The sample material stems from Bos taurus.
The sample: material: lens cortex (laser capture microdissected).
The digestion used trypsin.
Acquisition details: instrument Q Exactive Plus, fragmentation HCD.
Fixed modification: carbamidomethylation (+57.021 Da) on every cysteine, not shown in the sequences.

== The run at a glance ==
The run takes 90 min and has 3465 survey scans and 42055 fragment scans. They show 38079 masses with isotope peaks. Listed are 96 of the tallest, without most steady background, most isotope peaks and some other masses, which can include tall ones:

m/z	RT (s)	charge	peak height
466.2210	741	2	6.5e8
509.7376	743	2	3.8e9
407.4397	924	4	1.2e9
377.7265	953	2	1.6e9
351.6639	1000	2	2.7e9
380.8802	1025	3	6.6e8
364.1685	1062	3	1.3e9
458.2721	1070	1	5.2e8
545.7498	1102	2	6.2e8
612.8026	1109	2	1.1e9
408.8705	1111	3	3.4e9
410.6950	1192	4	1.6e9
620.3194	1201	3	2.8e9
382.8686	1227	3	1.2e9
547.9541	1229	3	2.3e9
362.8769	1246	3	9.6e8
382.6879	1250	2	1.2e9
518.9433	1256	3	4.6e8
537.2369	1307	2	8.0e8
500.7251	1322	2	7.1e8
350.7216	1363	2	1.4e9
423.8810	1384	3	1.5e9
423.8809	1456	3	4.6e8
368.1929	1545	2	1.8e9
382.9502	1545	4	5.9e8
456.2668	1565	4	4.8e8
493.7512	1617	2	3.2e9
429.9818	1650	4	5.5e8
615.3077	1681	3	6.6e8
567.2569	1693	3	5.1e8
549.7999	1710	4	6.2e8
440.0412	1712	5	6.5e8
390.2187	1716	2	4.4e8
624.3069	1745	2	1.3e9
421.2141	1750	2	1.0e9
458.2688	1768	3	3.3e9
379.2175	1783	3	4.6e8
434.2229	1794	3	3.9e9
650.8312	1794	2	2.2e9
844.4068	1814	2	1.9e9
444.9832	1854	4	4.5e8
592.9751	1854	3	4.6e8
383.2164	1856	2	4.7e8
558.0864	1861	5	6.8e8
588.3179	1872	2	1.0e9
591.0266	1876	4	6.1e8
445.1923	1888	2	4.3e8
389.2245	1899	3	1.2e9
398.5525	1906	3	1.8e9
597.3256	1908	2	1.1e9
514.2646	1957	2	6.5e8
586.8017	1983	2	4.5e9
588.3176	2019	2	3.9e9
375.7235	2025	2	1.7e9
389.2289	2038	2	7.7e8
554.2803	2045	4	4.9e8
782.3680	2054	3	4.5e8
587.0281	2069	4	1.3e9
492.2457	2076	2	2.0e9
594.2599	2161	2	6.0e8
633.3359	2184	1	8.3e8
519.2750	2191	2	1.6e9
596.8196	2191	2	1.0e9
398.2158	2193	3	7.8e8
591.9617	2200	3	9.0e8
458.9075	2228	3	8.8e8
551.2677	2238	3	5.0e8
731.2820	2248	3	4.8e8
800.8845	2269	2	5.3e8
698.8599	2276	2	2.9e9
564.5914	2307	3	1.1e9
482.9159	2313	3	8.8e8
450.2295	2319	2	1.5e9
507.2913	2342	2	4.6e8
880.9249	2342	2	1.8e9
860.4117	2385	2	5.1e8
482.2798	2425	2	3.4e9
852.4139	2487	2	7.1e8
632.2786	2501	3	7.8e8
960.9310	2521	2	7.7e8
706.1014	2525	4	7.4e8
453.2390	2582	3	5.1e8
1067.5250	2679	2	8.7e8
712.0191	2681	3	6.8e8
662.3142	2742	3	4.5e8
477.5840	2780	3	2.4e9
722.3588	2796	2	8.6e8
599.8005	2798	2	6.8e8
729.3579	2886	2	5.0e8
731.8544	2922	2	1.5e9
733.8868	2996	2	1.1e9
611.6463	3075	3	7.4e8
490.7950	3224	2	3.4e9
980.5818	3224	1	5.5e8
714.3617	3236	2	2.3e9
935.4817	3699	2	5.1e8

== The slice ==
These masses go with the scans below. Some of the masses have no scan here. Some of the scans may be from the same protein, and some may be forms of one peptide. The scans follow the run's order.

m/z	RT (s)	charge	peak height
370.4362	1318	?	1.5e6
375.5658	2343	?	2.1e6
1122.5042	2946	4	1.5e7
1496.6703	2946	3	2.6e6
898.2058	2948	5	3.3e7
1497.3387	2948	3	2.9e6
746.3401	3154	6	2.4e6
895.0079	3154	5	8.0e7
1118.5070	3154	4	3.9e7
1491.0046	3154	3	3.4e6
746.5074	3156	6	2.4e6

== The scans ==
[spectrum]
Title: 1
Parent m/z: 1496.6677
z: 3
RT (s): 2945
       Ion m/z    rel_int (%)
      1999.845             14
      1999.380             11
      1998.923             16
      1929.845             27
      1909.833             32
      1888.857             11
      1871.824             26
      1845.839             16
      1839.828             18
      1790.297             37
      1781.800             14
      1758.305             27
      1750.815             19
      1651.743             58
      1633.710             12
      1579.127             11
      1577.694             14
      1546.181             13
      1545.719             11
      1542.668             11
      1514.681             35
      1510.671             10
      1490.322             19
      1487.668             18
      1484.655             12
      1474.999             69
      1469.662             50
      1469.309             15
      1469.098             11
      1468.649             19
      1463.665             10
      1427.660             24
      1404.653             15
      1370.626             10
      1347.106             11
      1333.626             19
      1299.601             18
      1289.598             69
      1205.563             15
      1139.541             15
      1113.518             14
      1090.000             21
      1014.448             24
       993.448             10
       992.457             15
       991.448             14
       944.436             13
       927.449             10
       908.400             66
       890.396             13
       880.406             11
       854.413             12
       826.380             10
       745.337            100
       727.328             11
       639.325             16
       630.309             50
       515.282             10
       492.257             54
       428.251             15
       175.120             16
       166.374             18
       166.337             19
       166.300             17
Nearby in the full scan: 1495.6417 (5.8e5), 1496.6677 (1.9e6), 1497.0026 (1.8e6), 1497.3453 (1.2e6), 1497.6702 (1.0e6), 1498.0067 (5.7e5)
Peak labels:
* 175.12 = y1
* 428.25 = b4
* 492.26 = y4
* 515.28 = b5
* 630.31 = b6
* 639.33 = y5
* 727.33 = b7-18
* 745.34 = b7
* 826.38 = y14(2+)
* 854.41 = y7
* 880.41 = a8
* 890.40 = b8-18
* 908.40 = b8
* 944.44 = y16(2+)
* 1014.45 = y8
* 1090.00 = y19(2+)
* 1113.52 = y9
* 1139.54 = y20(2+)
* 1205.56 = b11
* 1289.60 = y23(2+)
* 1299.60 = y10
* 1333.63 = b12
* 1347.11 = y24(2+)
* 1370.63 = y11
* 1404.65 = b13
* 1427.66 = y12
* 1468.65 = y26(2+)
* 1475.00 = prec-64(3+)
* 1490.32 = prec-18(3+)
* 1514.68 = y13
* 1577.69 = y28(2+)
* 1633.71 = y14-18
* 1651.74 = y14
* 1750.82 = y15
* 1758.31 = y32-64(2+)
* 1781.80 = y32-17(2+)
* 1790.30 = y32(2+)
* 1839.83 = y33-64(2+)
* 1845.84 = b17-64
* 1871.82 = y33(2+)
* 1909.83 = b17
Ranking:
  KGELSDDYPSLQAM(ox)GWDGNEVGSFHVHSGAWVCSQFPGYR at M+1	firm, 98%

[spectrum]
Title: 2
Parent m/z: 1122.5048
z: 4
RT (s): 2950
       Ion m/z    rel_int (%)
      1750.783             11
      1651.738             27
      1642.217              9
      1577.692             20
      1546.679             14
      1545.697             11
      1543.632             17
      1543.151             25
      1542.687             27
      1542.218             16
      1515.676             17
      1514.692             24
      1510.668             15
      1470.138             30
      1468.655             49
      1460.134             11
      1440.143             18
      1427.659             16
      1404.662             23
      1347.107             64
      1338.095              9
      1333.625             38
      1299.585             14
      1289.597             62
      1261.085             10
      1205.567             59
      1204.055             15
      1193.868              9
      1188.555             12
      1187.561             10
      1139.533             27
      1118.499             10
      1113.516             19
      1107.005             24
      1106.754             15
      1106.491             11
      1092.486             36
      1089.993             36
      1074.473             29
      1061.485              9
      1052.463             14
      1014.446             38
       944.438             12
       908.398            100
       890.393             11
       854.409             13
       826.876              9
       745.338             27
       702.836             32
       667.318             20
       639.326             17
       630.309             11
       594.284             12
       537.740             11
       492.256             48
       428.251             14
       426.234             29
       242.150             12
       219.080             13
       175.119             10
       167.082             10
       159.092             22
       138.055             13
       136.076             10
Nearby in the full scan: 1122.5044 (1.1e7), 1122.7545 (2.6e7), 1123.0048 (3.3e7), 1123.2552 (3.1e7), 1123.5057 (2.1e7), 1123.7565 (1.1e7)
Peak labels:
* 136.08 = immonium Y
* 159.09 = immonium W
* 175.12 = y1
* 219.08 = internal AM(ox)
* 242.15 = internal LQ
* 426.23 = internal PSLQ
* 428.25 = b4
* 492.26 = y4
* 537.74 = b10-18(2+)
* 594.28 = b11-18(2+)
* 630.31 = b6
* 639.33 = y5
* 667.32 = b12(2+)
* 702.84 = b13(2+)
* 745.34 = b7
* 854.41 = y7
* 890.39 = b8-18
* 908.40 = b8
* 944.44 = y16(2+)
* 1014.45 = y8
* 1061.49 = y18(2+)
* 1074.47 = b10-18
* 1089.99 = y19(2+)
* 1092.49 = b10
* 1113.52 = y9
* 1139.53 = y20(2+)
* 1187.56 = b11-18
* 1188.56 = b11-17
* 1193.87 = y32(3+)
* 1204.06 = y21(2+)
* 1205.57 = b11
* 1261.09 = y22(2+)
* 1289.60 = y23(2+)
* 1299.59 = y10
* 1333.63 = b12
* 1338.10 = y24-18(2+)
* 1347.11 = y24(2+)
* 1404.66 = b13
* 1427.66 = y12
* 1440.14 = y25(2+)
* 1460.13 = y26-17(2+)
* 1468.66 = y26(2+)
* 1514.69 = y13
* 1545.70 = y28-64(2+)
* 1577.69 = y28(2+)
* 1651.74 = y14
Ranking:
  KGELSDDYPSLQAM(ox)GWDGNEVGSFHVHSGAWVCSQFPGYR	firm, 99%

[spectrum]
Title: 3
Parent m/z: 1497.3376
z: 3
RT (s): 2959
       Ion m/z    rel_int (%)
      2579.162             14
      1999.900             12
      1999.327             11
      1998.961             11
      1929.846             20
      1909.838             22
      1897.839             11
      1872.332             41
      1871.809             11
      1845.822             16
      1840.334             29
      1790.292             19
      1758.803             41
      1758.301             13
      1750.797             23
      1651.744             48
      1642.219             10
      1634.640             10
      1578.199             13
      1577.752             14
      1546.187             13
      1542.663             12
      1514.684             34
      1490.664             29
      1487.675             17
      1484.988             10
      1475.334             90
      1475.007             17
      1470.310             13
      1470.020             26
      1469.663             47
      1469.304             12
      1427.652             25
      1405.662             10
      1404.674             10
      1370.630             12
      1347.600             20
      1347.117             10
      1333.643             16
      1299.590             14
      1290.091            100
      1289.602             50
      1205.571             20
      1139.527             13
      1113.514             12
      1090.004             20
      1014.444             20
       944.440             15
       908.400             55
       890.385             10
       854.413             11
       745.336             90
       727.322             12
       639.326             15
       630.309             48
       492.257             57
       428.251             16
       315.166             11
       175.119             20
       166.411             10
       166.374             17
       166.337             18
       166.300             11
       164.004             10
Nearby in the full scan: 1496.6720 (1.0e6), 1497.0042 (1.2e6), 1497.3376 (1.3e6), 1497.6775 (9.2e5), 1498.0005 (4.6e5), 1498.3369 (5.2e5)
Peak labels:
* 175.12 = y1
* 315.17 = b3
* 428.25 = b4
* 492.26 = y4
* 630.31 = b6
* 639.33 = y5
* 727.32 = b7-18
* 745.34 = b7
* 854.41 = y7
* 890.39 = b8-18
* 908.40 = b8
* 944.44 = y16(2+)
* 1014.44 = y8
* 1090.00 = y19(2+)
* 1113.51 = y9
* 1139.53 = y20(2+)
* 1205.57 = b11
* 1290.09 = y23(2+)
* 1299.59 = y10
* 1333.64 = b12
* 1347.60 = y24(2+)
* 1370.63 = y11
* 1404.67 = b13
* 1427.65 = y12
* 1475.33 = prec-64(3+)
* 1487.68 = b27(2+)
* 1490.66 = prec-18(3+)
* 1514.68 = y13
* 1542.66 = y27(2+)
* 1546.19 = y28-64(2+)
* 1578.20 = y28(2+)
* 1642.22 = y29(2+)
* 1651.74 = y14
* 1750.80 = y15
* 1840.33 = y33-64(2+)
* 1845.82 = b17-64
* 1872.33 = y33(2+)
* 1897.84 = y34-64(2+)
* 1909.84 = b17
* 1929.85 = y34(2+)
* 2579.16 = y23
Ranking:
  KGELSDDYPSLQAM(ox)GWDGN(deam)EVGSFHVHSGAWVCSQFPGYR at M+2	good, 90%

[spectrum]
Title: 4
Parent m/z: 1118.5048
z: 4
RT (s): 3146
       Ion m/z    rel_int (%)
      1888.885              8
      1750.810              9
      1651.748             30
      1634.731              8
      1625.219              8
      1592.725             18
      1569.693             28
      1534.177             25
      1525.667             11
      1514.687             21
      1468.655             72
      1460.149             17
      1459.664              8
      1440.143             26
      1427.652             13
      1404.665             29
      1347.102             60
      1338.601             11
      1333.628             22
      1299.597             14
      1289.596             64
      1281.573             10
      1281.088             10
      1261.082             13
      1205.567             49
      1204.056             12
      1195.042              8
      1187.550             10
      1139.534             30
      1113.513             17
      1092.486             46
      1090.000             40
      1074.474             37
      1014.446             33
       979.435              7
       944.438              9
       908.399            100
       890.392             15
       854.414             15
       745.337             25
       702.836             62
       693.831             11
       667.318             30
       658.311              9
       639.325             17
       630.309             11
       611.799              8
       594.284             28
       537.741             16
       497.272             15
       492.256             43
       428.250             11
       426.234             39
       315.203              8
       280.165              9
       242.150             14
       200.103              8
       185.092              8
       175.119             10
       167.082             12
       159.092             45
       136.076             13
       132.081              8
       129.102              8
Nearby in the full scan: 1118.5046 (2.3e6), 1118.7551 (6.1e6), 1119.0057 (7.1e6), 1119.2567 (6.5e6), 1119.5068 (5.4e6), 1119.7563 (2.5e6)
Compared with scan 2, this peptide measures about 16.00 Da lighter. Recurring here: that scan's y19(2+), y20(2+), y21(2+), y22(2+), y23(2+), y24(2+), y25(2+) and y26(2+). Moved by the same mass, divided by the ion's charge: scan 2's y28(2+) to 1569.69.
Peak labels:
* 136.08 = immonium Y
* 159.09 = immonium W
* 167.08 = internal PS-18
* 175.12 = y1
* 185.09 = internal PS
* 200.10 = internal QA
* 242.15 = internal LQ
* 426.23 = internal PSLQ
* 428.25 = b4
* 492.26 = y4
* 497.27 = b5-18
* 537.74 = b10-18(2+)
* 594.28 = b11-18(2+)
* 630.31 = b6
* 639.33 = y5
* 658.31 = b12-18(2+)
* 667.32 = b12(2+)
* 693.83 = b13-18(2+)
* 702.84 = b13(2+)
* 745.34 = b7
* 854.41 = y7
* 890.39 = b8-18
* 908.40 = b8
* 944.44 = y16(2+)
* 979.44 = y26(3+)
* 1014.45 = y8
* 1074.47 = b10-18
* 1090.00 = y19(2+)
* 1092.49 = b10
* 1113.51 = y9
* 1139.53 = y20(2+)
* 1187.55 = b11-18
* 1195.04 = y21-18(2+)
* 1204.06 = y21(2+)
* 1205.57 = b11
* 1261.08 = y22(2+)
* 1281.57 = y10-18
* 1289.60 = y23(2+)
* 1299.60 = y10
* 1333.63 = b12
* 1347.10 = y24(2+)
* 1404.67 = b13
* 1427.65 = y12
* 1440.14 = y25(2+)
* 1460.15 = y26-17(2+)
* 1468.66 = y26(2+)
* 1514.69 = y13
* 1525.67 = y27-17(2+)
* 1534.18 = y27(2+)
* 1569.69 = y28(2+)
* 1592.73 = b15
* 1625.22 = y29-17(2+)
* 1634.73 = y14-17
* 1651.75 = y14
* 1750.81 = y15
Ranking:
  KGELSDDYPSLQAMGWDGNEVGSFHVHSGAWVCSQFPGYR	firm, 99%

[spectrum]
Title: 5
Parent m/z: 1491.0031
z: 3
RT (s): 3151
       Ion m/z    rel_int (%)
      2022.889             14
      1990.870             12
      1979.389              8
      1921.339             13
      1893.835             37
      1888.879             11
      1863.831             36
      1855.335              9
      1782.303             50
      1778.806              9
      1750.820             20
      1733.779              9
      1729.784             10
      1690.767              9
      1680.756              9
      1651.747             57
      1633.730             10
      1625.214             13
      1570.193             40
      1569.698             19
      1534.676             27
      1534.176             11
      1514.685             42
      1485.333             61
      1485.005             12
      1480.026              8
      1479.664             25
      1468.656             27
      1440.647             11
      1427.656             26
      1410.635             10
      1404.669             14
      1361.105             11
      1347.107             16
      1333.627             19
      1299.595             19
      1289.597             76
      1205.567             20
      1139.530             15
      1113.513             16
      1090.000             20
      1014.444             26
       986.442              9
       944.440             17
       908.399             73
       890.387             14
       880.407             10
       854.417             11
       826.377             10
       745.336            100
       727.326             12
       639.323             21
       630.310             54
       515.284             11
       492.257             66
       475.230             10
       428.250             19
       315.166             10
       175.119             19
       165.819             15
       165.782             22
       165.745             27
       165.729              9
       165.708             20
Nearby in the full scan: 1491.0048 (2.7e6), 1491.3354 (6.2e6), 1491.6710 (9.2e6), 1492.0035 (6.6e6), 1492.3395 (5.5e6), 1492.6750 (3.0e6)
Same neutral mass as scan 4, at another charge and at about the same time. Shared peaks include scan 4's y16(2+), y19(2+), y20(2+), y23(2+), y24(2+), y26(2+), y27(2+) and y28(2+).
Peak labels:
* 175.12 = y1
* 315.17 = b3
* 428.25 = b4
* 475.23 = y4-17
* 492.26 = y4
* 515.28 = b5
* 630.31 = b6
* 639.32 = y5
* 727.33 = b7-18
* 745.34 = b7
* 826.38 = y14(2+)
* 854.42 = y7
* 880.41 = a8
* 890.39 = b8-18
* 908.40 = b8
* 944.44 = y16(2+)
* 1014.44 = y8
* 1090.00 = y19(2+)
* 1113.51 = y9
* 1139.53 = y20(2+)
* 1205.57 = b11
* 1289.60 = y23(2+)
* 1299.60 = y10
* 1333.63 = b12
* 1347.11 = y24(2+)
* 1361.11 = b25(2+)
* 1404.67 = b13
* 1410.64 = b26(2+)
* 1427.66 = y12
* 1468.66 = y26(2+)
* 1485.01 = prec-18(3+)
* 1485.33 = prec-17(3+)
* 1514.69 = y13
* 1534.18 = y27(2+)
* 1534.68 = y27(2+) 13C
* 1569.70 = y28(2+)
* 1570.19 = y28(2+) 13C
* 1625.21 = y29-17(2+)
* 1633.73 = y29(2+)
* 1651.75 = y14
* 1733.78 = y31(2+)
* 1750.82 = y15
* 1778.81 = b16
* 1782.30 = y32(2+)
* 1855.34 = y33-17(2+)
* 1863.83 = y33(2+)
* 1893.84 = b17
* 1921.34 = y34(2+)
Ranking:
  KGELSDDYPSLQAMGWDGNEVGSFHVHSGAWVCSQFPGYR	firm, 99%

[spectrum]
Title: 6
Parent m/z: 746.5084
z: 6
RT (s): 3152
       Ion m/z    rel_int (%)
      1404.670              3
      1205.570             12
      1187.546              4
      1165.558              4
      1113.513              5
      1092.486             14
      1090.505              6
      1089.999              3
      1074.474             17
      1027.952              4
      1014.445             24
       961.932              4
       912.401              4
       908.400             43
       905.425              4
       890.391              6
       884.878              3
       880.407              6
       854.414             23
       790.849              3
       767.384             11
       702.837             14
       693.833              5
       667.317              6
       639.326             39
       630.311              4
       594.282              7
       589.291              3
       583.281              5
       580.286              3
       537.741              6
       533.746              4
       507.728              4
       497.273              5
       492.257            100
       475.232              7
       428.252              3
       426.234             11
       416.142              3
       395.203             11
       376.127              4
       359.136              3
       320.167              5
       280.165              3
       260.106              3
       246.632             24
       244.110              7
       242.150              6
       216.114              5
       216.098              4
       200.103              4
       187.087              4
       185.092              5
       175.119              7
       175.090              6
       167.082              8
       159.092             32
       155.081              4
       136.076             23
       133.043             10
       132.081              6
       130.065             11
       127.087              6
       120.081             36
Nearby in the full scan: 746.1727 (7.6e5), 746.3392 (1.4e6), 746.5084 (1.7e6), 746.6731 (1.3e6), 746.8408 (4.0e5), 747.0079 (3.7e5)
Peak labels:
* 120.08 = immonium F
* 127.09 = internal PG-28
* 133.04 = immonium C(cam)
* 136.08 = immonium Y
* 155.08 = internal PG
* 159.09 = immonium W
* 167.08 = internal PS-18
* 175.12 = y1
* 185.09 = internal PS
* 200.10 = internal QA
* 216.10 = internal SQ
* 216.11 = internal GW-28
* 242.15 = internal LQ
* 244.11 = internal GW
* 246.63 = y4(2+)
* 260.11 = internal VC
* 320.17 = y5(2+)
* 359.14 = internal GWD
* 376.13 = internal CSQ
* 395.20 = y3
* 416.14 = internal DGNE
* 426.23 = internal PSLQ
* 428.25 = b4
* 475.23 = y4-17
* 492.26 = y4
* 497.27 = b5-18
* 507.73 = y8(2+)
* 537.74 = b10-18(2+)
* 594.28 = b11-18(2+)
* 630.31 = b6
* 639.33 = y5
* 667.32 = b12(2+)
* 693.83 = b13-18(2+)
* 702.84 = b13(2+)
* 767.38 = y6
* 854.41 = y7
* 880.41 = a8
* 890.39 = b8-18
* 908.40 = b8
* 1014.45 = y8
* 1074.47 = b10-18
* 1090.00 = y19(2+)
* 1090.51 = y19(2+) 13C
* 1092.49 = b10
* 1113.51 = y9
* 1187.55 = b11-18
* 1205.57 = b11
* 1404.67 = b13
Ranking:
  KGELSDDYPSLQAMGWDGNEVGSFHVHSGAWVCSQFPGYR at M+3	good, 85%

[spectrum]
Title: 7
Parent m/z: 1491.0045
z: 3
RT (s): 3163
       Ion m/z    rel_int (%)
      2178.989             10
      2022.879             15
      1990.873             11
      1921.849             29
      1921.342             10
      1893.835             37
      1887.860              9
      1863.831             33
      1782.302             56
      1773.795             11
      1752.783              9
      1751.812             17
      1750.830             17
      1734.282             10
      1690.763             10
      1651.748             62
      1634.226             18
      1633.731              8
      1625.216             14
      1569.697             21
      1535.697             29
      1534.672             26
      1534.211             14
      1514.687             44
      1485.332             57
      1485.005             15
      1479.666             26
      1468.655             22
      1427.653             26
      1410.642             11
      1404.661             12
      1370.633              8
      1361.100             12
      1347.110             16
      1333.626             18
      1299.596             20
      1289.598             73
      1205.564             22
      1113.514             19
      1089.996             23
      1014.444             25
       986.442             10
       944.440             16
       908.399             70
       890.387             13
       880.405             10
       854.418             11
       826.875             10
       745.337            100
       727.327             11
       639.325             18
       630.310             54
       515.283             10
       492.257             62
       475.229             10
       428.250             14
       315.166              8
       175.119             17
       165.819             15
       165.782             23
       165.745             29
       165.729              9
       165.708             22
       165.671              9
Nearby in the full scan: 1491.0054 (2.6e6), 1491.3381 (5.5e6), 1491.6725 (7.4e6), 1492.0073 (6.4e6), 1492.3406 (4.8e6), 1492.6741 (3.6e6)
Same neutral mass as scan 4, at another charge and at about the same time. The peaks in common include that scan's y14, y15, y16(2+), y19(2+), y23(2+), y24(2+), y26(2+) and y28(2+).
Peak labels:
* 175.12 = y1
* 315.17 = b3
* 428.25 = b4
* 475.23 = y4-17
* 492.26 = y4
* 515.28 = b5
* 630.31 = b6
* 639.33 = y5
* 727.33 = b7-18
* 745.34 = b7
* 854.42 = y7
* 880.41 = a8
* 890.39 = b8-18
* 908.40 = b8
* 944.44 = y16(2+)
* 1014.44 = y8
* 1090.00 = y19(2+)
* 1113.51 = y9
* 1205.56 = b11
* 1289.60 = y23(2+)
* 1299.60 = y10
* 1333.63 = b12
* 1347.11 = y24(2+)
* 1361.10 = b25(2+)
* 1370.63 = y11
* 1404.66 = b13
* 1410.64 = b26(2+)
* 1427.65 = y12
* 1468.66 = y26(2+)
* 1485.01 = prec-18(3+)
* 1485.33 = prec-17(3+)
* 1514.69 = y13
* 1535.70 = b14
* 1569.70 = y28(2+)
* 1625.22 = y29-17(2+)
* 1633.73 = y29(2+)
* 1634.23 = y29(2+) 13C
* 1651.75 = y14
* 1750.83 = y15
* 1773.80 = y32-17(2+)
* 1782.30 = y32(2+)
* 1863.83 = y33(2+)
* 1887.86 = y16
* 1893.84 = b17
* 1921.34 = y34(2+)
* 1921.85 = y34(2+) 13C
* 2178.99 = y19
Ranking:
  KGELSDDYPSLQAMGWDGNEVGSFHVHSGAWVCSQFPGYR	firm, 99%

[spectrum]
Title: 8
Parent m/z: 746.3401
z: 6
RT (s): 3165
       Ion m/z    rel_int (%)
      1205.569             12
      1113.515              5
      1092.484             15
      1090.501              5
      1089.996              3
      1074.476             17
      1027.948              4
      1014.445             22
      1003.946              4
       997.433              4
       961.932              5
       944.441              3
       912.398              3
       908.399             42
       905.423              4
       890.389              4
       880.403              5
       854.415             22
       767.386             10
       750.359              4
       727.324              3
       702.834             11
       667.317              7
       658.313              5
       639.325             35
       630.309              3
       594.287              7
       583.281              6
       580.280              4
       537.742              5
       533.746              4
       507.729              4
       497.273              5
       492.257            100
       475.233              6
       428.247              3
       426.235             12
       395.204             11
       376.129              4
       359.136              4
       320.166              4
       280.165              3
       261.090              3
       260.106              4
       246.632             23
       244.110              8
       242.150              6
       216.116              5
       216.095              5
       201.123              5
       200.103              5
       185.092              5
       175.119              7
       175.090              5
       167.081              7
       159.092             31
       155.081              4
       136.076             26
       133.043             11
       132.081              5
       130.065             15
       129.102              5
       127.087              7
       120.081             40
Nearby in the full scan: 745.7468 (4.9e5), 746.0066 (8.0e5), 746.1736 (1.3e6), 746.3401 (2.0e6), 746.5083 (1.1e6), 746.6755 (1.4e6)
Peak labels:
* 120.08 = immonium F
* 127.09 = internal PG-28
* 133.04 = immonium C(cam)
* 136.08 = immonium Y
* 155.08 = internal PG
* 159.09 = immonium W
* 167.08 = internal PS-18
* 175.12 = y1
* 185.09 = internal PS
* 200.10 = internal QA
* 201.12 = internal LS
* 242.15 = internal LQ
* 244.11 = internal GW
* 246.63 = y4(2+)
* 260.11 = internal VC
* 320.17 = y5(2+)
* 359.14 = internal GWD
* 376.13 = internal CSQ
* 395.20 = y3
* 426.24 = internal PSLQ
* 428.25 = b4
* 475.23 = y4-17
* 492.26 = y4
* 497.27 = b5-18
* 507.73 = y8(2+)
* 537.74 = b10-18(2+)
* 594.29 = b11-18(2+)
* 630.31 = b6
* 639.33 = y5
* 658.31 = b12-18(2+)
* 667.32 = b12(2+)
* 702.83 = b13(2+)
* 727.32 = b7-18
* 750.36 = y6-17
* 767.39 = y6
* 854.42 = y7
* 880.40 = a8
* 890.39 = b8-18
* 908.40 = b8
* 944.44 = y16(2+)
* 1014.45 = y8
* 1074.48 = b10-18
* 1090.00 = y19(2+)
* 1090.50 = y19(2+) 13C
* 1092.48 = b10
* 1113.52 = y9
* 1205.57 = b11
Ranking:
  KGELSDDYPSLQAMGWDGNEVGSFHVHSGAWVCSQFPGYR at M+2	good, 85%

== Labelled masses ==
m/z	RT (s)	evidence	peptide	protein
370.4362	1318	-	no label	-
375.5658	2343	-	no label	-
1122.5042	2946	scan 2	KGELSDDYPSLQAM(ox)GWDGNEVGSFHVHSGAWVCSQFPGYR	CRYBA4
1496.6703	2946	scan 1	KGELSDDYPSLQAM(ox)GWDGNEVGSFHVHSGAWVCSQFPGYR at M+1	CRYBA4
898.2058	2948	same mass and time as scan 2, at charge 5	KGELSDDYPSLQAM(ox)GWDGNEVGSFHVHSGAWVCSQFPGYR	CRYBA4
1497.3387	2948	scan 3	KGELSDDYPSLQAM(ox)GWDGN(deam)EVGSFHVHSGAWVCSQFPGYR at M+2	CRYBA4
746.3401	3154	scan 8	KGELSDDYPSLQAMGWDGNEVGSFHVHSGAWVCSQFPGYR at M+2	CRYBA4
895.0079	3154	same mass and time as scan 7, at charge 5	KGELSDDYPSLQAMGWDGNEVGSFHVHSGAWVCSQFPGYR	CRYBA4
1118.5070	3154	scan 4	KGELSDDYPSLQAMGWDGNEVGSFHVHSGAWVCSQFPGYR	CRYBA4
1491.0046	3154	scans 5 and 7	KGELSDDYPSLQAMGWDGNEVGSFHVHSGAWVCSQFPGYR	CRYBA4
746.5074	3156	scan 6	KGELSDDYPSLQAMGWDGNEVGSFHVHSGAWVCSQFPGYR at M+3	CRYBA4